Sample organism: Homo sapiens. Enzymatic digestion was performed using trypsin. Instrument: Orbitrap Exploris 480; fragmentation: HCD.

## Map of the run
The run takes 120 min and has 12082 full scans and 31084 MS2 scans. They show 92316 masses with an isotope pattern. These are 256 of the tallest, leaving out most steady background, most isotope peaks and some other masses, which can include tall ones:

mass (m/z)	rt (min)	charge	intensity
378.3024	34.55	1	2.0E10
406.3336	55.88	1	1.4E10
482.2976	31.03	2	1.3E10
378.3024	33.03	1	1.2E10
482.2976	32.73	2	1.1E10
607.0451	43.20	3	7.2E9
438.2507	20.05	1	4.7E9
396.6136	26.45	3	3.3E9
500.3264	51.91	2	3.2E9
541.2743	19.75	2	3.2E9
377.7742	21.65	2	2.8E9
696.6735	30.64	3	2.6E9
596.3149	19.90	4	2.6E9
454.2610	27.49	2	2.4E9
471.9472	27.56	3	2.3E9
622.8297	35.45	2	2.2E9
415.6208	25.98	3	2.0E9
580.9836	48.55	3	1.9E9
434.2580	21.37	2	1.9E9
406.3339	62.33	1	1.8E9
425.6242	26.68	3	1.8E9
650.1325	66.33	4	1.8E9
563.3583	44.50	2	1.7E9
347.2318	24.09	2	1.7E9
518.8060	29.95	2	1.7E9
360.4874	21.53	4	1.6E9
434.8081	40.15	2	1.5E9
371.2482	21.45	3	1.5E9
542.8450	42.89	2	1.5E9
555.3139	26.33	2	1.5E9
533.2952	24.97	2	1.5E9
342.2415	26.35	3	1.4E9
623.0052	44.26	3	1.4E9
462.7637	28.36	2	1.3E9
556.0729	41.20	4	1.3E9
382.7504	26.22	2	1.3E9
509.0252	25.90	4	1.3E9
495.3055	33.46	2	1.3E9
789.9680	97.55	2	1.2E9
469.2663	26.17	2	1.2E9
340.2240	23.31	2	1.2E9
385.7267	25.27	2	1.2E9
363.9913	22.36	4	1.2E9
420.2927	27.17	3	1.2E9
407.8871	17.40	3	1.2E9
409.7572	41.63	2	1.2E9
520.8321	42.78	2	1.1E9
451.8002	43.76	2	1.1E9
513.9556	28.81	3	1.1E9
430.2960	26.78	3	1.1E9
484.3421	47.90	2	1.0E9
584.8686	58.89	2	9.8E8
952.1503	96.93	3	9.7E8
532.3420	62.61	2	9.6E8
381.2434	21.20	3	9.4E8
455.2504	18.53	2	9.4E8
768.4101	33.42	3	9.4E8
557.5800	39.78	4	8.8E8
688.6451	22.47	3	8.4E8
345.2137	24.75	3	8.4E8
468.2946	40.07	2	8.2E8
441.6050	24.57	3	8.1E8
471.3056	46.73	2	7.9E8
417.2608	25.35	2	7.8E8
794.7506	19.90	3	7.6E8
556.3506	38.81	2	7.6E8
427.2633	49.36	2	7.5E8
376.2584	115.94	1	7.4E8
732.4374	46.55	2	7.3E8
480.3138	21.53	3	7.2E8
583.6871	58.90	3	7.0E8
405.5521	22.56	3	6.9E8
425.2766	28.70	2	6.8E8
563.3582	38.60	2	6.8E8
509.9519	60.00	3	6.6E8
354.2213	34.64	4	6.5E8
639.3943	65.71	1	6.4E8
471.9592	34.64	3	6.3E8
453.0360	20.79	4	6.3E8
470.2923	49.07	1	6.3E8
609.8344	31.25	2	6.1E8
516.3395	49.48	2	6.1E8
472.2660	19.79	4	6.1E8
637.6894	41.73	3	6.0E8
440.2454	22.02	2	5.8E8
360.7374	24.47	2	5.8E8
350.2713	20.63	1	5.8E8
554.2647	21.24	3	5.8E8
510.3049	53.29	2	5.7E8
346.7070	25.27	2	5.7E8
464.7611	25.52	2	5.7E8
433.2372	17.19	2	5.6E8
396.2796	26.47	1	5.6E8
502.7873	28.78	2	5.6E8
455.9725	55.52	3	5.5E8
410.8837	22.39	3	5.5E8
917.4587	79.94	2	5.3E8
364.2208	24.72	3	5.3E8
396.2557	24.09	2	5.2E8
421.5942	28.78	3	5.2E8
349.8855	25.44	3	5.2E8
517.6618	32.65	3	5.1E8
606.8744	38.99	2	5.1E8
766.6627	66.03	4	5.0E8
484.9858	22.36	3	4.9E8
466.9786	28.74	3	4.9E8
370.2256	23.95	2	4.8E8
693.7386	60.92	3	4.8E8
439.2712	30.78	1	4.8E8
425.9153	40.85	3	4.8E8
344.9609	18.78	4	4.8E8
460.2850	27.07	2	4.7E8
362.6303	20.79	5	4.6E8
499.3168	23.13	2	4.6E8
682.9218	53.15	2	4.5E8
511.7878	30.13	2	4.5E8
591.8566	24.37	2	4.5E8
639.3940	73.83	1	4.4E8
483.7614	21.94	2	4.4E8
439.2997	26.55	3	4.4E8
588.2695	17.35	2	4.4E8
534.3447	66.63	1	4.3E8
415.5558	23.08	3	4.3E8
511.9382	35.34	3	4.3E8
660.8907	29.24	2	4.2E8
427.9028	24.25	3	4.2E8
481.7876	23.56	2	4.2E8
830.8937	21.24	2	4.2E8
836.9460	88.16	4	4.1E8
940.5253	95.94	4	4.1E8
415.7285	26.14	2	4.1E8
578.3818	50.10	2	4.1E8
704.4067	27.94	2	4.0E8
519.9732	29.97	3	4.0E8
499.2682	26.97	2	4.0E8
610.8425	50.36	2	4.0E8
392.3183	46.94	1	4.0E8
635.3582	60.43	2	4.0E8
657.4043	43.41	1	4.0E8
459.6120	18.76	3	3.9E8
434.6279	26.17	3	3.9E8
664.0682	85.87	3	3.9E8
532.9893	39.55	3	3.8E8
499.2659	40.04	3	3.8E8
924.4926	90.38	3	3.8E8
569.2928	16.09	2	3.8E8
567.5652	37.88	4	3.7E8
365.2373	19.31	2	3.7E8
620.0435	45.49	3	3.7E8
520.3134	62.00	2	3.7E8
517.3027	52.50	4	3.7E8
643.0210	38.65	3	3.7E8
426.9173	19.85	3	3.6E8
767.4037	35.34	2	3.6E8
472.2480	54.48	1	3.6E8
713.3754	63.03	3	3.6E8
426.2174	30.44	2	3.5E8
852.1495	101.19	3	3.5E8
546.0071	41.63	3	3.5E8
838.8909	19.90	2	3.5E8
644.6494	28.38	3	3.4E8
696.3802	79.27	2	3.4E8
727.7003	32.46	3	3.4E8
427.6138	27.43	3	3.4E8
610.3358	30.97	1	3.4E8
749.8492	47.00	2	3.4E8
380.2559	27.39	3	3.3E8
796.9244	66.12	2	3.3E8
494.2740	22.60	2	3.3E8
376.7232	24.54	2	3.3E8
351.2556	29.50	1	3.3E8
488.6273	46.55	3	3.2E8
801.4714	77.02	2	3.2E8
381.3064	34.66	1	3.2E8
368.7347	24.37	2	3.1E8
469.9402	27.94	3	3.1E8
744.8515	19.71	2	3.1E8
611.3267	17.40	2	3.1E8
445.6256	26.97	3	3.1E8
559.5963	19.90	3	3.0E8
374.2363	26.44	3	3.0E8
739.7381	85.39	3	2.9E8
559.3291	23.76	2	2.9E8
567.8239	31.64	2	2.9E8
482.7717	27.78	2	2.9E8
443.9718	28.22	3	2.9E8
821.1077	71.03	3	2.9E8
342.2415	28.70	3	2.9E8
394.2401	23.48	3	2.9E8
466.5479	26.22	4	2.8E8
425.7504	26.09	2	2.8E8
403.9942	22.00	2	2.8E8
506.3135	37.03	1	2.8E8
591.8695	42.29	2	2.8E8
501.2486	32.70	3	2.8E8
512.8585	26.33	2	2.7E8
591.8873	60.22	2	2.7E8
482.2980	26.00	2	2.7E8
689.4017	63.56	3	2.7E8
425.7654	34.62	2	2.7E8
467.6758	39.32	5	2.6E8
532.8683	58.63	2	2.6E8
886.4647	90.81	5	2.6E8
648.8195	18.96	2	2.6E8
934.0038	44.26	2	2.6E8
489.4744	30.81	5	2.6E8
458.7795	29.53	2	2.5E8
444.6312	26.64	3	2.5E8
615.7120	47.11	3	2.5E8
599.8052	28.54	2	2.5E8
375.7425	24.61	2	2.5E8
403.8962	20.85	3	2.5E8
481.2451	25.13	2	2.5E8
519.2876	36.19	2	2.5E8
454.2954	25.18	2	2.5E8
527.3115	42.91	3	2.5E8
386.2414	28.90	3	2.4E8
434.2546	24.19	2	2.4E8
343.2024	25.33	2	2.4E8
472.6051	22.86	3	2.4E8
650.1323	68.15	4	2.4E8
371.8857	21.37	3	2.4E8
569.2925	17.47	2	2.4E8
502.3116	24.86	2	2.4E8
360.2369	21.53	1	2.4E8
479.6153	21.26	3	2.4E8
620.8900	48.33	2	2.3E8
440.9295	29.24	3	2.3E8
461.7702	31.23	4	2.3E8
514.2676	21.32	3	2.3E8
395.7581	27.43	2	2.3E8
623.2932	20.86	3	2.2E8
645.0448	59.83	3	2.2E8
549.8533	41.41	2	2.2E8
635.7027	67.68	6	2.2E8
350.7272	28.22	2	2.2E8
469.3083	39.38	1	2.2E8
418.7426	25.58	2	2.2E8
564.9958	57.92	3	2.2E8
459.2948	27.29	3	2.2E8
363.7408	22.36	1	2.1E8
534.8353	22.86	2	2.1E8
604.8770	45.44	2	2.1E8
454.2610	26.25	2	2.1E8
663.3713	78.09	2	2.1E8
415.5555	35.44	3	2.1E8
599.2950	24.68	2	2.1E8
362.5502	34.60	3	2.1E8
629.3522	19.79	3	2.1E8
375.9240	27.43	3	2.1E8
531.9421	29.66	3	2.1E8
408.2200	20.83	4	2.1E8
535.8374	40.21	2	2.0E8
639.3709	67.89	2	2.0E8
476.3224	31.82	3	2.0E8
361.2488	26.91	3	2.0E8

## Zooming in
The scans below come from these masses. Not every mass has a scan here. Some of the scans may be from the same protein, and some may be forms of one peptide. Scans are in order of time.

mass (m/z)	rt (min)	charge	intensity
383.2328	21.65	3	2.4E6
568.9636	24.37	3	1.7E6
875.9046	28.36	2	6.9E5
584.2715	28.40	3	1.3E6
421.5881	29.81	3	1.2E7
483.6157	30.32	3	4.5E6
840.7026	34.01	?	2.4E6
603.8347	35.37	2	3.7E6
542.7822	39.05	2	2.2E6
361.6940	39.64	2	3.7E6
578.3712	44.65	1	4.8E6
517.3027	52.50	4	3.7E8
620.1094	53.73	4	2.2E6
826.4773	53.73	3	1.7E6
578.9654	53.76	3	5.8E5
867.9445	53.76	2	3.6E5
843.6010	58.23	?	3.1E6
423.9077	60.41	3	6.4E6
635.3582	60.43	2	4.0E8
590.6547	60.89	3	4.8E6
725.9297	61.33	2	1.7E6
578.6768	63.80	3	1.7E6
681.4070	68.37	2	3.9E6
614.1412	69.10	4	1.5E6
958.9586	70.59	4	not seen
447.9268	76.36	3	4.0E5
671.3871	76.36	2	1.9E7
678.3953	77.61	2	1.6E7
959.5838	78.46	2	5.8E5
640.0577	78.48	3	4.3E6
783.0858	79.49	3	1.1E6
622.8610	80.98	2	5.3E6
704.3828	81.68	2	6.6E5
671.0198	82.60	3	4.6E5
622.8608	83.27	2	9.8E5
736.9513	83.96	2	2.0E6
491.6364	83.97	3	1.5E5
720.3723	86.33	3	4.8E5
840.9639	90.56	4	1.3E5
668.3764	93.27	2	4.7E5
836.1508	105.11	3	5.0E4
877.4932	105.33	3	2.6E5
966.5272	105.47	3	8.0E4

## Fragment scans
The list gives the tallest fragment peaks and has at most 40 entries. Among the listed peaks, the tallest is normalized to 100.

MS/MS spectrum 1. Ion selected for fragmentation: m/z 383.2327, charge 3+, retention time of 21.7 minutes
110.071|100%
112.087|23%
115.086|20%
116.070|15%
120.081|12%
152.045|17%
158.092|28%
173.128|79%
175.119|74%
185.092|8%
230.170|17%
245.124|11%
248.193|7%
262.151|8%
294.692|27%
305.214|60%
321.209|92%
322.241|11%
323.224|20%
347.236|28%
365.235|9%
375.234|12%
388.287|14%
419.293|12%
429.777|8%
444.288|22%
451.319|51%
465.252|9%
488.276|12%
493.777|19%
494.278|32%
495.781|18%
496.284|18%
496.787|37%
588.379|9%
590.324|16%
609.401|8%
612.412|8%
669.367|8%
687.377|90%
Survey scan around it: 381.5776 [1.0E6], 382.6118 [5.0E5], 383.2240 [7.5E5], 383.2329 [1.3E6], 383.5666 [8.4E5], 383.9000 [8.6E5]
Peak labels:
m/z 687.38: y6
m/z 175.12: y1
m/z 305.21: tag ion
m/z 158.09: y1-NH3
m/z 112.09: imm R-NH3
m/z 590.32: y5
m/z 375.23: y3
m/z 245.12: y2-NH3
m/z 262.15: y2
m/z 669.37: y6-H2O
Interpretation: [TMTpro]-RPSQLSR
Match confidence: 0.99

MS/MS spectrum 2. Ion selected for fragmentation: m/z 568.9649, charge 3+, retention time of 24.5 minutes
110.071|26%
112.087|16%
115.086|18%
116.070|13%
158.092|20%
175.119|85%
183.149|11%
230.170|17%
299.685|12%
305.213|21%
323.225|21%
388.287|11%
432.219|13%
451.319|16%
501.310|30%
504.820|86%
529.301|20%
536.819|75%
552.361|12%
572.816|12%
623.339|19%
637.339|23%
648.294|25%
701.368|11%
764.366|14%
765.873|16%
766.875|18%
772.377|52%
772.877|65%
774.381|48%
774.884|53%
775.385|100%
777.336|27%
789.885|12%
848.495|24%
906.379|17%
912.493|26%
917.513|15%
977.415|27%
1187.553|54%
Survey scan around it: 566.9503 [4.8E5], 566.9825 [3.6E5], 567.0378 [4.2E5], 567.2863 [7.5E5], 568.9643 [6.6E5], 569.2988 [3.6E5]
Peak labels:
m/z 175.12: y1
m/z 1187.55: y10
m/z 501.31: b2-NH3
m/z 777.34: y6
m/z 977.42: y8
m/z 648.29: y5
m/z 637.34: b9^2
m/z 305.21: tag ion
m/z 158.09: y1-NH3
m/z 529.30: b7^2
m/z 906.38: y7
m/z 112.09: imm R-NH3
m/z 432.22: y3
m/z 572.82: b8^2
m/z 299.69: b3-NH3^2
m/z 701.37: b10^2
Interpretation: [TMTpro]-GRPLAEESEQER
Match confidence: 0.99

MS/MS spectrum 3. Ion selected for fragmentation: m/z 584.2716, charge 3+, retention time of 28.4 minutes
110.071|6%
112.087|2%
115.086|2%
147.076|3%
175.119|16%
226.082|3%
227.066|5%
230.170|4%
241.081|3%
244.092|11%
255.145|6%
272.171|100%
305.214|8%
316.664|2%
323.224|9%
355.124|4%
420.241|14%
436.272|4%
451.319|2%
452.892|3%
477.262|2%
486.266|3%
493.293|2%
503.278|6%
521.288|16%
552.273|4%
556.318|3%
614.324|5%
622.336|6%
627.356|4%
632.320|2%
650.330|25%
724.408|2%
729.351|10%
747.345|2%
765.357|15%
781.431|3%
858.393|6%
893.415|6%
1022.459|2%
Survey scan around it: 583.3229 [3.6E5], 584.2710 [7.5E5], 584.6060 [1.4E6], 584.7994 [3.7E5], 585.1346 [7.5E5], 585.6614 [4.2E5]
Peak labels:
m/z 272.17: y2
m/z 650.33: b3
m/z 521.29: b2
m/z 175.12: y1
m/z 765.36: b4
m/z 420.24: b1
m/z 244.09: internal DQ
m/z 729.35: y6
m/z 305.21: tag ion
m/z 858.39: y7
m/z 255.15: y2-NH3
m/z 503.28: b2-H2O
m/z 893.42: b5
m/z 622.34: a3
m/z 614.32: y5
m/z 486.27: y4
m/z 747.35: b4-H2O
m/z 1022.46: b6
m/z 493.29: a2
m/z 632.32: b3-H2O
m/z 112.09: imm R-NH3
Interpretation: [TMTpro]-DTEDQEDQVDPR
Match confidence: 0.99

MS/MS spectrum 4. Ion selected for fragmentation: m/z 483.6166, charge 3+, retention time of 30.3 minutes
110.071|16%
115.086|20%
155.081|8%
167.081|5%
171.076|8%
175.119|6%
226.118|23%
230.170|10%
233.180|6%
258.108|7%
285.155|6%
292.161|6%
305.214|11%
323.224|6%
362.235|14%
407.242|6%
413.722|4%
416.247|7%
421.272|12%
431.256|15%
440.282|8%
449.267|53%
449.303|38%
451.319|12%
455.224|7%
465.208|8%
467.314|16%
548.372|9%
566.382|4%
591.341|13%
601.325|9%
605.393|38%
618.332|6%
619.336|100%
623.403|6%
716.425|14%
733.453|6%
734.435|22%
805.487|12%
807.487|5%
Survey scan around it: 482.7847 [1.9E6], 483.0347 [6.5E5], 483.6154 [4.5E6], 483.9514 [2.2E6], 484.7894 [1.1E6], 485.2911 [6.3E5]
Peak labels:
m/z 619.34: b3
m/z 716.43: y4-NH3
m/z 591.34: a3
m/z 451.32: y1
m/z 305.21: tag ion
m/z 601.33: b3-H2O
m/z 548.37: y2
m/z 407.24: y5-NH3^2
m/z 733.45: y4
Interpretation: [TMTpro]-QEGPGQPK[TMTpro]
Match confidence: 0.90
Alternative assignments: [TMTpro]-QEGPQGPK[TMTpro] (0.05)

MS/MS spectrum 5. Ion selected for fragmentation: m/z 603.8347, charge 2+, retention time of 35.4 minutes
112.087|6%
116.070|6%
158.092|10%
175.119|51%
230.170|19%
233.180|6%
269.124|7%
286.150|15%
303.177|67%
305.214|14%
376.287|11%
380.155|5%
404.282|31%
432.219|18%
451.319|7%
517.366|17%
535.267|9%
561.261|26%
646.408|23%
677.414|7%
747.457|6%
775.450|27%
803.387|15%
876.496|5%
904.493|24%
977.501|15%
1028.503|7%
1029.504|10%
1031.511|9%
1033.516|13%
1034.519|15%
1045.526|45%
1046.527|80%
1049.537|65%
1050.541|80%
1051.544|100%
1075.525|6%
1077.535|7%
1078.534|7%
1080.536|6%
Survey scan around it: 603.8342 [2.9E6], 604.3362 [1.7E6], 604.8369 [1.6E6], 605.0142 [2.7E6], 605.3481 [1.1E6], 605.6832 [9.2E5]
Peak labels:
m/z 303.18: y2
m/z 175.12: y1
m/z 404.28: b1
m/z 775.45: b4
m/z 561.26: y4
m/z 904.49: b5
m/z 646.41: b3
m/z 432.22: y3
m/z 517.37: b2
m/z 803.39: y6
m/z 286.15: y2-NH3
m/z 305.21: tag ion
m/z 376.29: a1
m/z 158.09: y1-NH3
m/z 747.46: a4
m/z 112.09: imm R-NH3
m/z 876.50: a5
Interpretation: [TMTpro]-VIEEEQR
Match confidence: 0.99

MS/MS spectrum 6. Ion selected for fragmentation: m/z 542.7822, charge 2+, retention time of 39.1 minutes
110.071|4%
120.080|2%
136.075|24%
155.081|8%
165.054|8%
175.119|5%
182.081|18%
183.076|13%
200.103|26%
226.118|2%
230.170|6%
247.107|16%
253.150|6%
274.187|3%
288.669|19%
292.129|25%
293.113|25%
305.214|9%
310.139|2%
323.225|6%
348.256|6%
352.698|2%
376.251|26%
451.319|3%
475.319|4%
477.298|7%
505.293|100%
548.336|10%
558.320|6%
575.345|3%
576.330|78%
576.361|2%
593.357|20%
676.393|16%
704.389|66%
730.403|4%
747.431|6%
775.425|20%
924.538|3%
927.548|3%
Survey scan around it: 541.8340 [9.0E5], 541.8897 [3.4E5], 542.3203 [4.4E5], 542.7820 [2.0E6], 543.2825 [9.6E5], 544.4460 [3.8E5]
Peak labels:
m/z 505.29: b2
m/z 576.33: b3
m/z 704.39: b4
m/z 200.10: internal AQ
m/z 376.25: b1
m/z 293.11: y2-NH3
m/z 292.13: y2-H2O
m/z 136.08: imm Y
m/z 775.43: b5
m/z 182.08: y1
m/z 676.39: a4
m/z 548.34: a3
m/z 305.21: tag ion
m/z 477.30: a2
m/z 747.43: a5
m/z 558.32: b3-H2O
m/z 348.26: a1
m/z 310.14: y2
Interpretation: [TMTpro]-AEAQAQY
Match confidence: 0.99

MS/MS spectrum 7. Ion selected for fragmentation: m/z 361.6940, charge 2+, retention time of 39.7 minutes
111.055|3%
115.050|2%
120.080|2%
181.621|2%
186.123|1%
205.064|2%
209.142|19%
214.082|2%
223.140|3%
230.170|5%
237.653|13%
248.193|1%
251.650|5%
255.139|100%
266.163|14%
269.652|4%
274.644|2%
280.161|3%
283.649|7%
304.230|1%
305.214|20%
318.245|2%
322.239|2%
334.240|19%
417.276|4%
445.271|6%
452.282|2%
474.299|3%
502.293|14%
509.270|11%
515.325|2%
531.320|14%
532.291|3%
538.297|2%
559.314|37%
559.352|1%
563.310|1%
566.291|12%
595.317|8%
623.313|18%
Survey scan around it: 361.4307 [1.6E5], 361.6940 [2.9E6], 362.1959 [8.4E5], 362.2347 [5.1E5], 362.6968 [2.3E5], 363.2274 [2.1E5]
Peak labels: nothing assigned
Interpretation: no peptide assigned

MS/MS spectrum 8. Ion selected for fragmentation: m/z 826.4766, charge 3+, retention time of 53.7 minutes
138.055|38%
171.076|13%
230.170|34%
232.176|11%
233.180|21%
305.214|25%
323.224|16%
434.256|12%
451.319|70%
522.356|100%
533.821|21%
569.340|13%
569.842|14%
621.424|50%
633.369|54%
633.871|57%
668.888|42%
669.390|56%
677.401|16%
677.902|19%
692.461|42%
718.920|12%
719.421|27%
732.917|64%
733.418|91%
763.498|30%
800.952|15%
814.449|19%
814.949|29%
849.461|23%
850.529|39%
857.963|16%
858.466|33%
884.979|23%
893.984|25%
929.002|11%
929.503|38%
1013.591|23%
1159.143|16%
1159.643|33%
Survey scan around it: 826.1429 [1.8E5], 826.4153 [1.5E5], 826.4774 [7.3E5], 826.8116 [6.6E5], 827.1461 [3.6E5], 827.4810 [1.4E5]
Peak labels:
m/z 522.36: y2
m/z 733.42: b8^2 M+1
m/z 451.32: y1
m/z 732.92: b8^2
m/z 633.87: b6^2 M+1
m/z 669.39: b7^2 M+1
m/z 633.37: b6^2
m/z 621.42: y3
m/z 668.89: b7^2
m/z 692.46: y4
m/z 850.53: y6
m/z 763.50: y5
m/z 814.95: b9^2 M+1
m/z 305.21: tag ion
m/z 1013.59: y7
m/z 533.82: b4^2
m/z 814.45: b9^2
m/z 857.96: b10^2
m/z 569.84: b5^2 M+1
m/z 569.34: b5^2
m/z 434.26: b1
m/z 929.00: b12^2
Interpretation: [TMTpro]-EK[TMTpro]AEAQAQYSAAVAK[TMTpro]
Match confidence: 0.99

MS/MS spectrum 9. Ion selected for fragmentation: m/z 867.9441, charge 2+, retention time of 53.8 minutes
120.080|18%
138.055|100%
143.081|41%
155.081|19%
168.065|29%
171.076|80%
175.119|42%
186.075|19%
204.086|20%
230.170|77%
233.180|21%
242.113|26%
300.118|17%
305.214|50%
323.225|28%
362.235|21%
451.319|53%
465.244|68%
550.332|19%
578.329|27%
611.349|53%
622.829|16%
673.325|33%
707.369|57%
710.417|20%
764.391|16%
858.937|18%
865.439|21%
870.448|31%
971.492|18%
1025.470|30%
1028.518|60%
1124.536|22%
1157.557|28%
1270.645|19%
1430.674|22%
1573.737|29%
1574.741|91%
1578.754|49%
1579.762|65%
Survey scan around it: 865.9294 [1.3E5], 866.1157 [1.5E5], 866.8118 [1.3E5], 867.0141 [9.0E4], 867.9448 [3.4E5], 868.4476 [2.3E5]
Peak labels:
m/z 465.24: b1
m/z 1028.52: y6
m/z 707.37: b3
m/z 451.32: y1
m/z 611.35: y2
m/z 305.21: tag ion
m/z 870.45: y4
m/z 1025.47: b6
m/z 1157.56: y7
m/z 578.33: b2
m/z 1124.54: b7
m/z 865.44: b5
m/z 710.42: y3
m/z 1270.65: y8
m/z 550.33: a2
m/z 971.49: y5
m/z 858.94: p-H2O^2
m/z 764.39: b4
Interpretation: [TMTpro]-C[Carbamidomethyl]IEGTC[Carbamidomethyl]VC[Carbamidomethyl]K[TMTpro]
Match confidence: 0.99

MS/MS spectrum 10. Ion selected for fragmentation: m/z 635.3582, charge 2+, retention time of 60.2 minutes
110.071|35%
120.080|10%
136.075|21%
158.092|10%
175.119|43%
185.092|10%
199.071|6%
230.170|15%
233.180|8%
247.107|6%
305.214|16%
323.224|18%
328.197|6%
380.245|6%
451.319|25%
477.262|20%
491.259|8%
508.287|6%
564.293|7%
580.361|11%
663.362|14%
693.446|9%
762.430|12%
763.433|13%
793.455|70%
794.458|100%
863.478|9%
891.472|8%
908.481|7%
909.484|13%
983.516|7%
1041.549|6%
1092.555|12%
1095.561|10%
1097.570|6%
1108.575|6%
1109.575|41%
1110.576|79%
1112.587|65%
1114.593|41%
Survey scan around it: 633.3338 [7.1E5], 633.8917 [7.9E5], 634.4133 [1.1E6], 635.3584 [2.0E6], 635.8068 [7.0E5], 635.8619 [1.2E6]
Peak labels:
m/z 793.46: y7
m/z 175.12: y1
m/z 136.08: imm Y
m/z 477.26: b2
m/z 305.21: tag ion
m/z 663.36: b4
m/z 762.43: b5
m/z 158.09: y1-NH3
m/z 491.26: y4-NH3
m/z 908.48: y8
m/z 564.29: b3
m/z 508.29: y4
m/z 328.20: y3-NH3
Interpretation: [TMTpro]-GDSVVYGLR
Match confidence: 0.99

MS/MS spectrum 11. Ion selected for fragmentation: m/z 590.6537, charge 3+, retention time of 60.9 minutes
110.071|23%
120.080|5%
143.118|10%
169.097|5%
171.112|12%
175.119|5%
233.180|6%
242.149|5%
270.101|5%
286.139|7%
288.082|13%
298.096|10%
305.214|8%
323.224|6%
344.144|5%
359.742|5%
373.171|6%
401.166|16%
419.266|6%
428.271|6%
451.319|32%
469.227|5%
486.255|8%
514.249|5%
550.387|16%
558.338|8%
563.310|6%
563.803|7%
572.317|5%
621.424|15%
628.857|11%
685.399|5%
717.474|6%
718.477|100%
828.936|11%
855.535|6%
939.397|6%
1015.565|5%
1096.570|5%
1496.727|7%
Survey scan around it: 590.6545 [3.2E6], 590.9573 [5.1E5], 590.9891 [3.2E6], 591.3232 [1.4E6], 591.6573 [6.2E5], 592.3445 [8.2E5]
Peak labels:
m/z 718.48: y4
m/z 451.32: y1
m/z 110.07: imm H
m/z 550.39: y2
m/z 401.17: b4
m/z 621.42: y3
m/z 288.08: internal GDD
m/z 171.11: b2
m/z 628.86: y8^2
m/z 828.94: y12^2
m/z 143.12: a2
m/z 298.10: internal C[Carbamidomethyl]H
m/z 305.21: tag ion
m/z 486.26: a5
m/z 286.14: b3
m/z 563.80: y7-NH3^2
m/z 373.17: a4
m/z 855.54: y5
m/z 428.27: y5^2
m/z 270.10: internal C[Carbamidomethyl]H-CO
m/z 1015.57: y6
m/z 514.25: b5
m/z 359.74: y4^2
m/z 169.10: internal PA
m/z 344.14: internal DDL
m/z 242.15: internal LQ
m/z 572.32: y7^2
m/z 685.40: y9^2
Interpretation: LGDDLLQC[Carbamidomethyl]HPAVK[TMTpro]
Match confidence: 0.99

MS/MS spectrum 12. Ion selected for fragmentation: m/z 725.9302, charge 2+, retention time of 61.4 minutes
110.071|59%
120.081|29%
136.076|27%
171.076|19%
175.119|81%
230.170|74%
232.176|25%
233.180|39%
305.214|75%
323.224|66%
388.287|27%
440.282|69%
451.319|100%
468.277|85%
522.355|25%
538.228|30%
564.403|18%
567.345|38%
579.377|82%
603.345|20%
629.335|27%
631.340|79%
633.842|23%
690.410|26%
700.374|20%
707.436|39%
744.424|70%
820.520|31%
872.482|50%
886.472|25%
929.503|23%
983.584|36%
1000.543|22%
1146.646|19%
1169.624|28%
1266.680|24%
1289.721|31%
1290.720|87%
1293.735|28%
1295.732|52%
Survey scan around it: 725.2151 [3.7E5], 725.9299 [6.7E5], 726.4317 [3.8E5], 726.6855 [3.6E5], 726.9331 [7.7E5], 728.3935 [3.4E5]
Peak labels:
m/z 451.32: y1
m/z 468.28: b1
m/z 579.38: y3
m/z 631.34: b2
m/z 305.21: tag ion
m/z 744.42: b3
m/z 440.28: a1
m/z 872.48: b4
m/z 707.44: y4
m/z 983.58: y6
m/z 820.52: y5
m/z 136.08: imm Y
m/z 690.41: y4-NH3
m/z 522.36: y2
m/z 929.50: b5
m/z 1000.54: b6
m/z 603.35: a2
Interpretation: [TMTpro]-YYLQGAK[TMTpro]
Match confidence: 0.99

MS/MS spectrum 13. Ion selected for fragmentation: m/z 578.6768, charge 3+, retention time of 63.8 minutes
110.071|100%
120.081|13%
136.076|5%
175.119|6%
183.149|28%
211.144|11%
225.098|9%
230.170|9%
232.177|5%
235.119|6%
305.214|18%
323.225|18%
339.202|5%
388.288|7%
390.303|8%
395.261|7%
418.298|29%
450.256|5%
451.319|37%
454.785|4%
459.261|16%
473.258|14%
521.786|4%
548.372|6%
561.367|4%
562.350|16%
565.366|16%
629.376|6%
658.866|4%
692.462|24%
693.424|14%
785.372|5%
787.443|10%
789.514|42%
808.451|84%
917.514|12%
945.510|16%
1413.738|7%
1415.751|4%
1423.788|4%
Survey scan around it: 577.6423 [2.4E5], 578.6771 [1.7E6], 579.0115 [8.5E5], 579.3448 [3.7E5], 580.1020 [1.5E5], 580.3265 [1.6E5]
Peak labels:
m/z 110.07: imm H
m/z 808.45: b4
m/z 789.51: y4
m/z 451.32: y1
m/z 418.30: b1
m/z 183.15: internal PL-CO
m/z 692.46: y3
m/z 305.21: tag ion
m/z 562.35: y2-NH3
m/z 945.51: b5
m/z 565.37: b2
m/z 473.26: b5^2
m/z 693.42: b3
m/z 120.08: imm F
m/z 917.51: a5
m/z 211.14: internal PL
m/z 390.30: a1
m/z 395.26: y4^2
m/z 235.12: internal HP
m/z 339.20: internal PLQ
m/z 521.79: b6^2
m/z 561.37: y2-H2O
m/z 658.87: y8^2
Interpretation: [TMTpro]-IFQDHPLQK[TMTpro]
Match confidence: 0.99

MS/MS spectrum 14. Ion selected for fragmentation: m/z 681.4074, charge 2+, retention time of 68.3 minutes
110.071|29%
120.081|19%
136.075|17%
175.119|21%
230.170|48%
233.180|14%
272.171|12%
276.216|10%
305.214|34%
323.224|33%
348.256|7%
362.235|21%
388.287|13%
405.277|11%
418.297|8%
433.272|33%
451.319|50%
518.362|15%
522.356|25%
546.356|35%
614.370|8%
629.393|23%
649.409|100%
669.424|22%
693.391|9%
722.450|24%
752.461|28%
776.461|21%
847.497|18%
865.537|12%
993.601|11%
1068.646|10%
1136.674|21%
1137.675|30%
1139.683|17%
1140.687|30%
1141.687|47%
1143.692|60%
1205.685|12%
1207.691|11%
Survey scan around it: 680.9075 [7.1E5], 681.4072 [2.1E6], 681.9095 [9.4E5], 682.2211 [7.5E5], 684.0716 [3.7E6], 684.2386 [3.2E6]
Peak labels:
m/z 649.41: p-CH4SO^2
m/z 451.32: y1
m/z 546.36: b3
m/z 305.21: tag ion
m/z 433.27: b2
m/z 752.46: y4-CH4SO
m/z 522.36: y2
m/z 629.39: b4-CH4SO
m/z 669.42: y3
m/z 362.24: b1
m/z 776.46: b5-CH4SO
m/z 120.08: imm F
m/z 847.50: b6-CH4SO
m/z 518.36: a3
m/z 405.28: a2
m/z 693.39: b4
Interpretation: [TMTpro]-GALM[Oxidation]FAK[TMTpro]
Match confidence: 0.99

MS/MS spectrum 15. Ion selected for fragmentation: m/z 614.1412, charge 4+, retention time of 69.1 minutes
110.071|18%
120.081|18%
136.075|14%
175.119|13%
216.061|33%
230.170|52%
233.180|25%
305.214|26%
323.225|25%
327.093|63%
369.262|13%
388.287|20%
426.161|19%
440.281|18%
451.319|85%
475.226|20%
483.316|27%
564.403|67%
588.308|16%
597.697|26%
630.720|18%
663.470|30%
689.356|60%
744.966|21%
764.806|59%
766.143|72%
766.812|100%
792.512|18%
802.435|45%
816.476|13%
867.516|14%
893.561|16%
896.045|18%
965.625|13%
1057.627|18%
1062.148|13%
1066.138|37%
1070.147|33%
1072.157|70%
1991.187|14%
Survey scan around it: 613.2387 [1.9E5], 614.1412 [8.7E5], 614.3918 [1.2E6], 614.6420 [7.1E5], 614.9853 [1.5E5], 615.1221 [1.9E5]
Peak labels:
m/z 451.32: y1
m/z 564.40: y2
m/z 663.47: y3
m/z 483.32: b3^2
m/z 597.70: b7^3
m/z 305.21: tag ion
m/z 744.97: y7^2
m/z 630.72: b8^3
m/z 896.05: b7^2
m/z 792.51: y4
m/z 893.56: y5
m/z 136.08: imm Y
m/z 369.26: b1^2
m/z 965.63: b3
Interpretation: [TMTpro]-K[TMTpro]IDK[TMTpro]YTEVLK[TMTpro]
Match confidence: 0.99

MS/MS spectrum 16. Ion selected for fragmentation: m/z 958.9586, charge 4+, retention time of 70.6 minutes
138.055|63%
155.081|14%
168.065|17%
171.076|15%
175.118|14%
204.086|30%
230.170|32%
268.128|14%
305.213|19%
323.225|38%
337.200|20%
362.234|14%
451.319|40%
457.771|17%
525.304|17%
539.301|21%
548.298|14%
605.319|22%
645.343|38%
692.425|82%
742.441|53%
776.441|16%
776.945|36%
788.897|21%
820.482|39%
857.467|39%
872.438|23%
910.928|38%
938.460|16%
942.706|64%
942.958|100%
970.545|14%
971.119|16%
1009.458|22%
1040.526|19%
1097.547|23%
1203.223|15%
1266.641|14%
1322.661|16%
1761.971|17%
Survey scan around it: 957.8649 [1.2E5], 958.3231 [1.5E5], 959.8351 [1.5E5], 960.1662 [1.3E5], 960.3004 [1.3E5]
Peak labels:
m/z 742.44: y4
m/z 451.32: y1
m/z 910.93: b13^2
m/z 645.34: b8^2
m/z 605.32: y8-H2O^2
m/z 539.30: b6^2
m/z 788.90: b11^2
m/z 337.20: b3^2
m/z 305.21: tag ion
m/z 457.77: b5^2
Interpretation: [TMTpro]-RPDIQYPDATDEDITSHMESEELNGAYK[TMTpro]
Match confidence: 0.90

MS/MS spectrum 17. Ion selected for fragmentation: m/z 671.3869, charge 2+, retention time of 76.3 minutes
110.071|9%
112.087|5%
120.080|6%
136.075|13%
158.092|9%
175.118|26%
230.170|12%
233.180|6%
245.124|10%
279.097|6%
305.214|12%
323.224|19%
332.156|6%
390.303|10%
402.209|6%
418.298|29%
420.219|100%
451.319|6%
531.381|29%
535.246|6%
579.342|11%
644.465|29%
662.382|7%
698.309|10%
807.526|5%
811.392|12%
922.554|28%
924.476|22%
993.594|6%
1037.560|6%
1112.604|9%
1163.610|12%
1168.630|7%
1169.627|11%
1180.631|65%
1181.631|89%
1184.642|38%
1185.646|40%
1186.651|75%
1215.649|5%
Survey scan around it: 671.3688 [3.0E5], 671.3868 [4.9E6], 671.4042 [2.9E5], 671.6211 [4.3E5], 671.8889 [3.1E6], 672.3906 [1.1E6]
Peak labels:
m/z 420.22: y4
m/z 418.30: b1
m/z 531.38: b2
m/z 644.47: b3
m/z 922.55: b5
m/z 175.12: y1
m/z 924.48: y8
m/z 136.08: imm Y
m/z 305.21: tag ion
m/z 811.39: y7
m/z 390.30: a1
m/z 245.12: y2-NH3
m/z 698.31: y6
m/z 158.09: y1-NH3
m/z 662.38: p-H2O^2
m/z 402.21: y4-H2O
m/z 332.16: y3-NH3
m/z 279.10: internal YD
m/z 993.59: b6
m/z 535.25: y5
m/z 112.09: imm R-NH3
m/z 807.53: b4
Interpretation: [TMTpro]-LLIYDASSR
Match confidence: 0.99

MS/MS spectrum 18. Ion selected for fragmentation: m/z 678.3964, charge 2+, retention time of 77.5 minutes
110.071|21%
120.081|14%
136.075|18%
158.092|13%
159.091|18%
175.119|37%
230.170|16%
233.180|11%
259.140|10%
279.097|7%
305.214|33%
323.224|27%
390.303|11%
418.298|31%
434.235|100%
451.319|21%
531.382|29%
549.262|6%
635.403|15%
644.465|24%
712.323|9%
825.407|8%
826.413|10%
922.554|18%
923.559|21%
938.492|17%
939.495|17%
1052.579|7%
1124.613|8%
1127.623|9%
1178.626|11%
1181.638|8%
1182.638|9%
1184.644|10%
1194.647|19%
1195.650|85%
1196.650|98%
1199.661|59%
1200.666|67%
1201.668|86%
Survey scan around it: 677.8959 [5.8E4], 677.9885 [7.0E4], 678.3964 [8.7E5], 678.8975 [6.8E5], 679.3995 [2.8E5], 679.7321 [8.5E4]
Peak labels: nothing assigned
Interpretation: none found

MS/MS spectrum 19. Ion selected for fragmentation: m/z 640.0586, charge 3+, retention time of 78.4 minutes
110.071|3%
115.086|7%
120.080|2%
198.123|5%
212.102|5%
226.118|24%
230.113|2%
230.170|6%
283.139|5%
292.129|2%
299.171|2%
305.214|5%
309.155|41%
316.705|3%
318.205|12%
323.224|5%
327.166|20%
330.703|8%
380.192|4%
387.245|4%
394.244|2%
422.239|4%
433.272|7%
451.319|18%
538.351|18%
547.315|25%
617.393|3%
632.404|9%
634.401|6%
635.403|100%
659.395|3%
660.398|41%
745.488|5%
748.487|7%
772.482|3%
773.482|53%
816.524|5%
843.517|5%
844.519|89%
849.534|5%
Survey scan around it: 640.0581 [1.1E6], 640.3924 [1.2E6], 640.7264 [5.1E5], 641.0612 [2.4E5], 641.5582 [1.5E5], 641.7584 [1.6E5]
Peak labels:
m/z 635.40: y3
m/z 844.52: b5
m/z 773.48: b4
m/z 660.40: b3
m/z 309.16: internal PQT-H2O
m/z 547.32: b2
m/z 226.12: internal PQ
m/z 327.17: internal PQT
m/z 538.35: y2
m/z 451.32: y1
m/z 318.21: y3^2
m/z 632.40: a3
m/z 433.27: b1
m/z 748.49: y4
m/z 212.10: internal QT-H2O
m/z 849.53: y5
m/z 745.49: a4
m/z 305.21: tag ion
m/z 198.12: internal PQ-CO
m/z 816.52: a5
m/z 617.39: y3-H2O
m/z 230.11: internal QT
Interpretation: [TMTpro]-QNLLAPQTLPSK[TMTpro]
Match confidence: 0.99

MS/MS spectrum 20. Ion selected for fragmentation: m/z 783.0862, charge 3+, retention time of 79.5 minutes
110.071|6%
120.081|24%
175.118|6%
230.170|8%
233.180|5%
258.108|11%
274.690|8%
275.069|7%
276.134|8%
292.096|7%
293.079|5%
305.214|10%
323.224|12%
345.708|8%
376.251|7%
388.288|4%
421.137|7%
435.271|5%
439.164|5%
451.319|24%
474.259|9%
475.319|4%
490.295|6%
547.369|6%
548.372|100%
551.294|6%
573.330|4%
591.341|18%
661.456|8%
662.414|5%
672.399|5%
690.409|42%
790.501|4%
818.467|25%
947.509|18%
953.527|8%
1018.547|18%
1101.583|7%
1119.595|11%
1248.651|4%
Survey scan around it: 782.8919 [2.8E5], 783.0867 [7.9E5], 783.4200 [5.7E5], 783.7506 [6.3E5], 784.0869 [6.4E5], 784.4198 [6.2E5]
Peak labels:
m/z 548.37: y2
m/z 690.41: b4
m/z 818.47: b5
m/z 120.08: imm F
m/z 451.32: y1
m/z 1018.55: b7
m/z 591.34: b3
m/z 947.51: b6
m/z 258.11: internal QE
m/z 1119.60: b8
m/z 305.21: tag ion
m/z 661.46: y3
m/z 274.69: y2^2
m/z 953.53: y5
m/z 276.13: internal FQ
m/z 1101.58: b8-H2O
m/z 292.10: internal QM[Dioxidation]
m/z 421.14: internal QM[Dioxidation]E
m/z 376.25: b1
m/z 275.07: internal M[Dioxidation]E-H2O
m/z 490.30: b2
m/z 662.41: a4
m/z 293.08: internal M[Dioxidation]E
m/z 439.16: internal FQM[Dioxidation]
m/z 672.40: b4-H2O
m/z 790.50: y4
m/z 573.33: b3-H2O
m/z 1248.65: b9-H2O
Interpretation: [TMTpro]-ANTVQEATFQM[Dioxidation]ELPK[TMTpro]
Match confidence: 0.90

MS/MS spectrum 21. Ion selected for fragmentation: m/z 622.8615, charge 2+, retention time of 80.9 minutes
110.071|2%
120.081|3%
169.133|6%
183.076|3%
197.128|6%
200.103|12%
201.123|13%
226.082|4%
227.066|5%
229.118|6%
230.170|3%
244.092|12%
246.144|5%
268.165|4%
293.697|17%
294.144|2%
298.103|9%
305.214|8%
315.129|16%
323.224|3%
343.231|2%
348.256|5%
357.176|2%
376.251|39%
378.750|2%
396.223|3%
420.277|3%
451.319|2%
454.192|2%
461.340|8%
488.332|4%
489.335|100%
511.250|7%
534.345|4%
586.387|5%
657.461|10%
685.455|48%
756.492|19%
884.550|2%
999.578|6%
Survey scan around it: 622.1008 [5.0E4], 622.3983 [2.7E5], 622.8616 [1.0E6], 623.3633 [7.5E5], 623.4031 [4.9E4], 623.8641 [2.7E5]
Peak labels:
m/z 489.34: b2
m/z 685.46: b4
m/z 376.25: b1
m/z 756.49: b5
m/z 315.13: internal AQD
m/z 244.09: internal QD
m/z 200.10: internal AQ
m/z 657.46: a4
m/z 305.21: tag ion
m/z 461.34: a2
m/z 511.25: internal PVAQD
m/z 999.58: b7
m/z 169.13: internal PV-CO
m/z 229.12: y2-NH3
m/z 197.13: internal PV
m/z 348.26: a1
m/z 586.39: b3
m/z 246.14: y2
m/z 268.17: internal PVA
m/z 396.22: internal PVAQ
m/z 884.55: b6
m/z 357.18: internal QDL
Interpretation: [TMTpro]-AIPVAQDLN
Match confidence: 0.99

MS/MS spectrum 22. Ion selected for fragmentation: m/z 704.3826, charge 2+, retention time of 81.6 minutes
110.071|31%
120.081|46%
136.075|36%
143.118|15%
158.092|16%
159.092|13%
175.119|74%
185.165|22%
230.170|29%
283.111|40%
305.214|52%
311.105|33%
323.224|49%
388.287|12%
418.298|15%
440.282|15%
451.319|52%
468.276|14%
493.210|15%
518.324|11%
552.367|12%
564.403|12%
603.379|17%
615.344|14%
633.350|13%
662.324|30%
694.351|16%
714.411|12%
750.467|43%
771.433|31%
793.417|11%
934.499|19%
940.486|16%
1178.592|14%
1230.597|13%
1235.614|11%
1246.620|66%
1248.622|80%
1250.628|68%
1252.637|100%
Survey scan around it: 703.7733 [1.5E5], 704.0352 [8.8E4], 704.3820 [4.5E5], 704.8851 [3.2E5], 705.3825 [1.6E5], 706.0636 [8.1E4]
Peak labels:
m/z 175.12: y1
m/z 305.21: tag ion
m/z 120.08: imm F
m/z 136.08: imm Y
m/z 771.43: b4
m/z 934.50: b5
m/z 158.09: y1-NH3
m/z 940.49: y8
m/z 694.35: y6
m/z 440.28: a1
m/z 615.34: b2
m/z 468.28: b1
m/z 714.41: b3
m/z 793.42: y7
Interpretation: [TMTpro]-YFVGYLGER
Match confidence: 0.99

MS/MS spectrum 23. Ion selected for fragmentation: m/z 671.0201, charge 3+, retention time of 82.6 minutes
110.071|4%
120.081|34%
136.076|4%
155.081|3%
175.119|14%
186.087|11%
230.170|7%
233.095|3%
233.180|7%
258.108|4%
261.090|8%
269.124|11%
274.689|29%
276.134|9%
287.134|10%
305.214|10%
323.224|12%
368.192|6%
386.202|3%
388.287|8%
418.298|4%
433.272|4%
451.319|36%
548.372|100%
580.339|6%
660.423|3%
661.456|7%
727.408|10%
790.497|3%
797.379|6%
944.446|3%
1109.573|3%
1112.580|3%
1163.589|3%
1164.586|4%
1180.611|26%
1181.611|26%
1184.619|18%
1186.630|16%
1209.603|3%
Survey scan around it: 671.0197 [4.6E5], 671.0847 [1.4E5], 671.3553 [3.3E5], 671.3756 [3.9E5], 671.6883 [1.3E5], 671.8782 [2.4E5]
Compared with scan 20, the neutral mass is about 336.20 Da lighter. Recurring here: scan 20's y1, y2, y2^2, y3 and y4.
Peak labels:
m/z 548.37: y2
m/z 451.32: y1
m/z 120.08: imm F
m/z 274.69: y2^2
m/z 186.09: b2
m/z 269.12: b3-H2O
m/z 287.13: b3
m/z 305.21: tag ion
m/z 276.13: internal FQ
m/z 261.09: internal ME
m/z 661.46: y3
m/z 797.38: b8-H2O
m/z 368.19: b4-H2O
m/z 258.11: internal QE
m/z 386.20: b4
m/z 944.45: b9-H2O
m/z 233.10: internal ME-CO
m/z 790.50: y4
Interpretation: ANTVQEATFQMELPK[TMTpro]
Match confidence: 0.99

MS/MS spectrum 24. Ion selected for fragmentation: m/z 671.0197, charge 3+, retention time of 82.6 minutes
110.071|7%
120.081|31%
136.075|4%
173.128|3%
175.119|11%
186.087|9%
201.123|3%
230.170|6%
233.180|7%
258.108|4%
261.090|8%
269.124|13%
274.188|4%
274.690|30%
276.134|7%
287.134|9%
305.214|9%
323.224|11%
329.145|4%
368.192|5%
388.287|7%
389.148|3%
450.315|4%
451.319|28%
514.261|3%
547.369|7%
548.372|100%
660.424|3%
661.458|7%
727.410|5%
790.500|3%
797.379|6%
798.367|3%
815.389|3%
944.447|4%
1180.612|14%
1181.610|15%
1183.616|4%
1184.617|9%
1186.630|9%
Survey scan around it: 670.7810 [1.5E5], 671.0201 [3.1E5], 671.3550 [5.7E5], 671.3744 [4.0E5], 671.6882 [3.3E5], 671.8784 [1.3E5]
Same precursor as scan 23 and at about the same time. Recurring here: scan 23's b2, b3, y1, y2, y2^2, y3 and y4.
Peak labels:
m/z 548.37: y2
m/z 120.08: imm F
m/z 274.69: y2^2
m/z 451.32: y1
m/z 269.12: b3-H2O
m/z 305.21: tag ion
m/z 186.09: b2
m/z 287.13: b3
m/z 261.09: internal ME
m/z 276.13: internal FQ
m/z 661.46: y3
m/z 797.38: b8-H2O
m/z 368.19: b4-H2O
m/z 258.11: internal QE
m/z 944.45: b9-H2O
m/z 329.15: internal QEA
m/z 790.50: y4
m/z 173.13: internal TV-CO
m/z 201.12: internal TV
m/z 815.39: b8
m/z 798.37: b8-NH3
m/z 514.26: b5
m/z 389.15: internal QME
Interpretation: ANTVQEATFQMELPK[TMTpro]
Match confidence: 0.99

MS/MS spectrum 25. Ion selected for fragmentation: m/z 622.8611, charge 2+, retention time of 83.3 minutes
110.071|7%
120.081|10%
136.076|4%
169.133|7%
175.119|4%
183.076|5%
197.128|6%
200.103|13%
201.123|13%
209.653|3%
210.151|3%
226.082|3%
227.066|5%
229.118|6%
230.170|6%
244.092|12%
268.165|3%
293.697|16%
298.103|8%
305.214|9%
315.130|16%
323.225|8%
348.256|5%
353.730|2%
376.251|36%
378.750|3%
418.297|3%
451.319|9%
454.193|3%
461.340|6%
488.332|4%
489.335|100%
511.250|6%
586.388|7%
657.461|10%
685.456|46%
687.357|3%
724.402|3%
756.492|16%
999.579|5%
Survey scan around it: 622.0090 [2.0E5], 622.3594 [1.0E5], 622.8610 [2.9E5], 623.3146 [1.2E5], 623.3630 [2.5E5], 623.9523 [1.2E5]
Same precursor as scan 21, but 2 min later. Shared peaks include scan 21's b1, b2, b3, b4, b5 and b7.
Peak labels:
m/z 489.34: b2
m/z 685.46: b4
m/z 376.25: b1
m/z 315.13: internal AQD
m/z 756.49: b5
m/z 200.10: internal AQ
m/z 244.09: internal QD
m/z 657.46: a4
m/z 305.21: tag ion
m/z 586.39: b3
m/z 169.13: internal PV-CO
m/z 229.12: y2-NH3
m/z 461.34: a2
m/z 511.25: internal PVAQD
m/z 197.13: internal PV
m/z 999.58: b7
m/z 348.26: a1
m/z 268.17: internal PVA
Interpretation: [TMTpro]-AIPVAQDLN
Match confidence: 0.99

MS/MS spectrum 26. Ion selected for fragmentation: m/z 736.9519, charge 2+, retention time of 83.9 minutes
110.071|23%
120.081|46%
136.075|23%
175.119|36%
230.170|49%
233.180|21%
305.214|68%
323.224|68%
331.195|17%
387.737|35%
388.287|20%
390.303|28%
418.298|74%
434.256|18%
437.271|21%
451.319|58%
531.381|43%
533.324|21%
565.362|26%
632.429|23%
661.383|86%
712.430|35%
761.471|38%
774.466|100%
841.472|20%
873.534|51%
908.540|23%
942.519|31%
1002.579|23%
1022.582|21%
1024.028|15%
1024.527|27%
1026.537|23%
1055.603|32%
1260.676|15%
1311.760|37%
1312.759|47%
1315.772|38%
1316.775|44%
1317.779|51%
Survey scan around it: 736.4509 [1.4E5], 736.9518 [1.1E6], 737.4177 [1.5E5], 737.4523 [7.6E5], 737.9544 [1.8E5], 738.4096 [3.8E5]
Peak labels:
m/z 418.30: b1
m/z 305.21: tag ion
m/z 451.32: y1
m/z 120.08: imm F
m/z 531.38: b2
m/z 761.47: b4
m/z 712.43: y3
m/z 1055.60: y6
m/z 942.52: y5
m/z 390.30: a1
m/z 565.36: y2
m/z 908.54: b5
m/z 632.43: b3
m/z 1022.58: b6
m/z 841.47: y4
Interpretation: [TMTpro]-LLTEFNK[TMTpro]
Match confidence: 0.99

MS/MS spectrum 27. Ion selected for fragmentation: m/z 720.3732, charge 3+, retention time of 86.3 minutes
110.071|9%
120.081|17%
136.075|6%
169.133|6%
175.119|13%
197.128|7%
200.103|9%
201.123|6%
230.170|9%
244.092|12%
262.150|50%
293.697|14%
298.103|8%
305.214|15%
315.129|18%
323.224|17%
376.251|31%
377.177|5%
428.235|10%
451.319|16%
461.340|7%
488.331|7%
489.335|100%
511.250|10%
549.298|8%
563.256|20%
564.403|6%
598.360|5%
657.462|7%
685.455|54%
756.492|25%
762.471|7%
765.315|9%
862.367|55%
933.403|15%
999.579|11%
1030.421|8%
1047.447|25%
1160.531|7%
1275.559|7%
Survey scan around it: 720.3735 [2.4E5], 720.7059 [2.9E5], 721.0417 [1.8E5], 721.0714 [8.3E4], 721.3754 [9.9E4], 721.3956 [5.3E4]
Relative to scan 21, this peptide measures about 914.39 Da heavier. The peaks in common include scan 21's b1, b2, b4, b5 and b7. Moved by the same mass: scan 21's y2 to 1160.53 (y10 here).
Peak labels:
m/z 489.34: b2
m/z 862.37: y7
m/z 685.46: b4
m/z 262.15: y2
m/z 376.25: b1
m/z 756.49: b5
m/z 1047.45: y9
m/z 563.26: y4
m/z 315.13: internal AQD
m/z 305.21: tag ion
m/z 933.40: y8
m/z 175.12: y1
m/z 244.09: internal QD
m/z 999.58: b7
m/z 511.25: internal PVAQD
m/z 200.10: internal AQ
m/z 765.32: y6
m/z 1030.42: y9-NH3
m/z 1160.53: y10
m/z 197.13: internal PV
m/z 1275.56: y11
m/z 657.46: a4
m/z 461.34: a2
m/z 169.13: internal PV-CO
m/z 377.18: y3
Interpretation: [TMTpro]-AIPVAQDLNAPSDWDSR
Match confidence: 0.99

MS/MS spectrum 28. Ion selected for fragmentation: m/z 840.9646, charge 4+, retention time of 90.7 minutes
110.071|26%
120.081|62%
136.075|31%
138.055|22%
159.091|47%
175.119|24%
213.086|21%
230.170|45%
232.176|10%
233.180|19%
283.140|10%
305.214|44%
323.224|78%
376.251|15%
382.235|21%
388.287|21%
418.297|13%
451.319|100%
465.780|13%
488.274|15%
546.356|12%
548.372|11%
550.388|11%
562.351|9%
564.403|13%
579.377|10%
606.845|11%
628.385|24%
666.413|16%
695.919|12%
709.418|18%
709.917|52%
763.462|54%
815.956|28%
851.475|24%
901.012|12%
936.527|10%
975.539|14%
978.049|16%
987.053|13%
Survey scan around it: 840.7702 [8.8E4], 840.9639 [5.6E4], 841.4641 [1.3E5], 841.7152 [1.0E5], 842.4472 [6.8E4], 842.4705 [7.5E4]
Peak labels:
m/z 451.32: y1
m/z 763.46: y4
m/z 709.92: b6^2
m/z 159.09: imm W
m/z 305.21: tag ion
m/z 136.08: imm Y
m/z 815.96: b8^2
m/z 851.48: b9^2
m/z 628.39: b5^2
m/z 213.09: internal PD
m/z 382.24: y4^2
m/z 709.42: b3
m/z 666.41: y3
m/z 978.05: b12-H2O^2
m/z 488.27: y6^2
m/z 975.54: y6
m/z 987.05: b12^2
m/z 546.36: b2
m/z 901.01: b10^2
m/z 579.38: y2
m/z 936.53: b11^2
m/z 562.35: y2-NH3
Interpretation: [TMTpro]-QLYNK[TMTpro]YPDAVATWLNPDPSQK[TMTpro]
Match confidence: 0.95

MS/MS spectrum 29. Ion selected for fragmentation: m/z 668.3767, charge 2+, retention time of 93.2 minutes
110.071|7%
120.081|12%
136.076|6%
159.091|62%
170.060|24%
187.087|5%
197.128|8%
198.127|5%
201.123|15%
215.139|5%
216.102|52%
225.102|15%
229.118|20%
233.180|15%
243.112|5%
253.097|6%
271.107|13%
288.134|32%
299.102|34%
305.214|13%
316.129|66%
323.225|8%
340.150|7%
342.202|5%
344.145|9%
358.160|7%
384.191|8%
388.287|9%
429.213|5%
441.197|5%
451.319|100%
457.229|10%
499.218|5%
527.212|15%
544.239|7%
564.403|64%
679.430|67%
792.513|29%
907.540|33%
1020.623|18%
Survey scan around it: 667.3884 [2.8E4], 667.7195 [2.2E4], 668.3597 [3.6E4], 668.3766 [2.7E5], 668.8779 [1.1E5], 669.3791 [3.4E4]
Peak labels:
m/z 451.32: y1
m/z 679.43: y3
m/z 316.13: b2
m/z 564.40: y2
m/z 159.09: imm W
m/z 907.54: y5
m/z 288.13: a2
m/z 792.51: y4
m/z 229.12: internal LD
m/z 1020.62: y6
m/z 201.12: internal LD-CO
m/z 305.21: tag ion
m/z 457.23: internal LDLD
m/z 344.15: internal DLD
m/z 544.24: b4
m/z 340.15: internal ELD-H2O
m/z 358.16: internal ELD
m/z 429.21: b3
m/z 342.20: internal LDL
Interpretation: WELDLDIK[TMTpro]
Match confidence: 0.99

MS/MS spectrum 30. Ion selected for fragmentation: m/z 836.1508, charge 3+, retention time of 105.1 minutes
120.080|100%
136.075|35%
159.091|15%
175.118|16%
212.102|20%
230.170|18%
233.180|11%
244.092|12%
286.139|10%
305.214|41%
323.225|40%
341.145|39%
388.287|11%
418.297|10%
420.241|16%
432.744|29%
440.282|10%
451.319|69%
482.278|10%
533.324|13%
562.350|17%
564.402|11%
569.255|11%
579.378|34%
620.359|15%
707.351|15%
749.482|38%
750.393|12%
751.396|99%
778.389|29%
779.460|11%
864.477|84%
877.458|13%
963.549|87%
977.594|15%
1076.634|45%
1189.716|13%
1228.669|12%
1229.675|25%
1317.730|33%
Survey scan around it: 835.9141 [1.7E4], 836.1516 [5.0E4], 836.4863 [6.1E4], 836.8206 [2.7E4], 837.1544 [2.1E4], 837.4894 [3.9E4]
Peak labels:
m/z 751.40: b4
m/z 963.55: b6
m/z 864.48: b5
m/z 451.32: y1
m/z 1076.63: b7
m/z 305.21: tag ion
m/z 341.15: internal PNE
m/z 749.48: y4
m/z 579.38: y2
m/z 1317.73: y9
m/z 212.10: internal PN
m/z 562.35: y2-NH3
m/z 420.24: b1
m/z 620.36: b3
m/z 977.59: y6
m/z 1189.72: b8
m/z 533.32: b2
m/z 244.09: internal NE
m/z 569.26: internal PNEID
m/z 286.14: internal IDG
Interpretation: [TMTpro]-DLSMIVLLPNEIDGLQK[TMTpro]
Match confidence: 0.99

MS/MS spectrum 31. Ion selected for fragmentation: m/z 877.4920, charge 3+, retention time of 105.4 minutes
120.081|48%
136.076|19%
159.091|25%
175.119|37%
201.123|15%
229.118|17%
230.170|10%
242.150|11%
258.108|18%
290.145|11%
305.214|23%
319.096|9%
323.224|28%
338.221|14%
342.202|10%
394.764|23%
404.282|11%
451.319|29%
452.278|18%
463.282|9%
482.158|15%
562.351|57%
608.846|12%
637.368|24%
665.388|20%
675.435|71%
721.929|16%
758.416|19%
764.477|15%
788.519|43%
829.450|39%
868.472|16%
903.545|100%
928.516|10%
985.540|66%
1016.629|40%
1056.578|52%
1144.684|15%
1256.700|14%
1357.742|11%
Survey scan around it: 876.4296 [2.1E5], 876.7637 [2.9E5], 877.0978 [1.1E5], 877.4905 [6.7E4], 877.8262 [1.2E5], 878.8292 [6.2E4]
Peak labels:
m/z 903.55: b6
m/z 675.44: b4
m/z 985.54: y9
m/z 562.35: b3
m/z 1056.58: y10
m/z 788.52: b5
m/z 1016.63: b7
m/z 829.45: y7
m/z 175.12: y1
m/z 305.21: tag ion
m/z 758.42: y6
m/z 258.11: internal QE
m/z 229.12: internal LD
m/z 201.12: internal TV
m/z 1144.68: b8
m/z 1256.70: y12
m/z 242.15: internal LQ
m/z 1357.74: y13
m/z 290.15: y2
m/z 342.20: internal LLD
m/z 928.52: y8
m/z 463.28: b2
Interpretation: [TMTpro]-GTVLLDLQETSLAGVANQLLDR
Match confidence: 0.99

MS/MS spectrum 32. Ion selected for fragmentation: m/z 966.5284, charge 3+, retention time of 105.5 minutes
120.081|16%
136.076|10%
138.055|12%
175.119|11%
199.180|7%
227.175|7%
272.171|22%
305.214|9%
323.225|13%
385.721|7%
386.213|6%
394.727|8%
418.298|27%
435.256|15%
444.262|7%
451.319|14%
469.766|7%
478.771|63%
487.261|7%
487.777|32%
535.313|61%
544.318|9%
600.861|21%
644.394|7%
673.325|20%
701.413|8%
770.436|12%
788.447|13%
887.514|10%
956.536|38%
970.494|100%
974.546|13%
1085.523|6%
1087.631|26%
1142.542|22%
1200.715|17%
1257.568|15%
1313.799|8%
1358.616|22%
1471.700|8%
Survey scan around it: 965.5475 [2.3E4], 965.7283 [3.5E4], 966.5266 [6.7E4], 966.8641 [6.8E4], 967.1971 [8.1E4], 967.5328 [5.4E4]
Peak labels:
m/z 970.49: y9
m/z 956.54: b7-H2O
m/z 418.30: b1
m/z 1087.63: b8
m/z 272.17: y2
m/z 1142.54: y11
m/z 1358.62: y13
m/z 673.33: y6
m/z 1200.72: b9
m/z 1257.57: y12
m/z 788.45: b5
m/z 974.55: b7
m/z 770.44: b5-H2O
m/z 175.12: y1
m/z 887.51: b6
m/z 305.21: tag ion
m/z 701.41: b4
m/z 1471.70: y14
m/z 1313.80: b10
m/z 199.18: internal LI-CO
m/z 227.18: internal LI
m/z 644.39: b3
m/z 487.26: y4
m/z 1085.52: y10
m/z 386.21: y3
Interpretation: [TMTpro]-LPEGSVSLIILLTDGDPTVGETNPR
Match confidence: 0.99

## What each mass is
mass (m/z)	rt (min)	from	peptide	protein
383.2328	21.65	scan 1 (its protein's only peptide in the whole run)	[TMTpro]-RPSQLSR	FYTTD1 (rests on one peptide)
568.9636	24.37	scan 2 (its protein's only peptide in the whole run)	[TMTpro]-GRPLAEESEQER	SLC35F6 (rests on one peptide)
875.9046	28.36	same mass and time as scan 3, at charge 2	[TMTpro]-DTEDQEDQVDPR	PROC
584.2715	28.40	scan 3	[TMTpro]-DTEDQEDQVDPR	PROC
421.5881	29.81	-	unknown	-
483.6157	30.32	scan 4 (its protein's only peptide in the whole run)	[TMTpro]-QEGPGQPK[TMTpro]	PRKRIP1 (rests on one peptide)
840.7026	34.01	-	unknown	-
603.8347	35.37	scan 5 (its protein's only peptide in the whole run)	[TMTpro]-VIEEEQR	PDE3A (rests on one peptide)
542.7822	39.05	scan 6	[TMTpro]-AEAQAQY	ITIH4
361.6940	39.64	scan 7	unknown	-
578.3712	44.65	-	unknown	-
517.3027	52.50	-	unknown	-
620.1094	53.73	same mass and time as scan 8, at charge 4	[TMTpro]-EK[TMTpro]AEAQAQYSAAVAK[TMTpro]	ITIH4
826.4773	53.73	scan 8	[TMTpro]-EK[TMTpro]AEAQAQYSAAVAK[TMTpro]	ITIH4
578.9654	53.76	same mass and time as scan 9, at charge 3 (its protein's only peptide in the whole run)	[TMTpro]-C[Carbamidomethyl]IEGTC[Carbamidomethyl]VC[Carbamidomethyl]K[TMTpro]	CFI (rests on one peptide)
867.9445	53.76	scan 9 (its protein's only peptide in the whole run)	[TMTpro]-C[Carbamidomethyl]IEGTC[Carbamidomethyl]VC[Carbamidomethyl]K[TMTpro]	CFI (rests on one peptide)
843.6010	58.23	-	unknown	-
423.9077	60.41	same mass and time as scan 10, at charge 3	[TMTpro]-GDSVVYGLR	SPP1
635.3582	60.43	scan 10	[TMTpro]-GDSVVYGLR	SPP1
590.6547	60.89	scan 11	LGDDLLQC[Carbamidomethyl]HPAVK[TMTpro]	PROC
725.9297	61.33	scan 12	[TMTpro]-YYLQGAK[TMTpro]	ITIH4
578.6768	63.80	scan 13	[TMTpro]-IFQDHPLQK[TMTpro]	SLC4A1
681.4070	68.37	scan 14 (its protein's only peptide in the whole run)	[TMTpro]-GALM[Oxidation]FAK[TMTpro]	SYNPO2 (rests on one peptide)
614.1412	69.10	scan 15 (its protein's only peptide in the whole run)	[TMTpro]-K[TMTpro]IDK[TMTpro]YTEVLK[TMTpro]	RPL13A (rests on one peptide)
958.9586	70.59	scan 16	[TMTpro]-RPDIQYPDATDEDITSHMESEELNGAYK[TMTpro]	SPP1
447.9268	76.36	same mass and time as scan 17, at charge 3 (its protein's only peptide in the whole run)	[TMTpro]-LLIYDASSR	IGKV3D-20 (rests on one peptide)
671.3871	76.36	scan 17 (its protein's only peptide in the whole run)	[TMTpro]-LLIYDASSR	IGKV3D-20 (rests on one peptide)
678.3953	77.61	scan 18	unknown	-
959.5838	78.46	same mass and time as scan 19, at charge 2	[TMTpro]-QNLLAPQTLPSK[TMTpro]	a variant or close relative of SPP1
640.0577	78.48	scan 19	[TMTpro]-QNLLAPQTLPSK[TMTpro]	a variant or close relative of SPP1
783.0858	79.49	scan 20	[TMTpro]-ANTVQEATFQM[Dioxidation]ELPK[TMTpro]	ITIH4
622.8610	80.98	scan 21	[TMTpro]-AIPVAQDLN	SPP1
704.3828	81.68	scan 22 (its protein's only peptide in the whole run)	[TMTpro]-YFVGYLGER	ALOX5AP (rests on one peptide)
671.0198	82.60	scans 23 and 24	ANTVQEATFQMELPK[TMTpro]	ITIH4
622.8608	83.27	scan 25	[TMTpro]-AIPVAQDLN	SPP1
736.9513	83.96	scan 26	[TMTpro]-LLTEFNK[TMTpro]	SERPINB3 (or a close relative)
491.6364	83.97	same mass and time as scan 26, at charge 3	[TMTpro]-LLTEFNK[TMTpro]	SERPINB3 (or a close relative)
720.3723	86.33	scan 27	[TMTpro]-AIPVAQDLNAPSDWDSR	SPP1
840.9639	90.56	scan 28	[TMTpro]-QLYNK[TMTpro]YPDAVATWLNPDPSQK[TMTpro]	SPP1
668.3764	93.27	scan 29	WELDLDIK[TMTpro]	PROC
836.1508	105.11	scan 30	[TMTpro]-DLSMIVLLPNEIDGLQK[TMTpro]	SERPINB3 (or a close relative)
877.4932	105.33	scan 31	[TMTpro]-GTVLLDLQETSLAGVANQLLDR	SLC4A1
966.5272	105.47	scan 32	[TMTpro]-LPEGSVSLIILLTDGDPTVGETNPR	ITIH4

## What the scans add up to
- Scans 3, 11 and 29: 3 peptides of Vitamin K-dependent protein C (PROC, P04070). These scans cover residues 168-180, 200-211 and 276-283 of its 461 residues.
- Scans 6, 8, 12, 20, 23, 24 and 32: 5 peptides of Inter-alpha-trypsin inhibitor heavy chain H4 (ITIH4, Q14624). These scans cover residues 61-75, 97-111, 372-396 and 627-633 of its 930 residues.
- Scans 10, 16, 19, 21, 25, 27 and 28: 6 peptides of Osteopontin (SPP1, P10451) or of its close relatives.
- Scans 13 and 31: 2 peptides of Band 3 anion transport protein (SLC4A1, P02730). These scans cover residues 117-138 and 543-551 of its 911 residues.
- Scans 26 and 30: 2 peptides of Serpin B3 (SERPINB3, P29508). These scans cover residues 88-94 and 240-256 of its 390 residues. Each could also come from a close relative.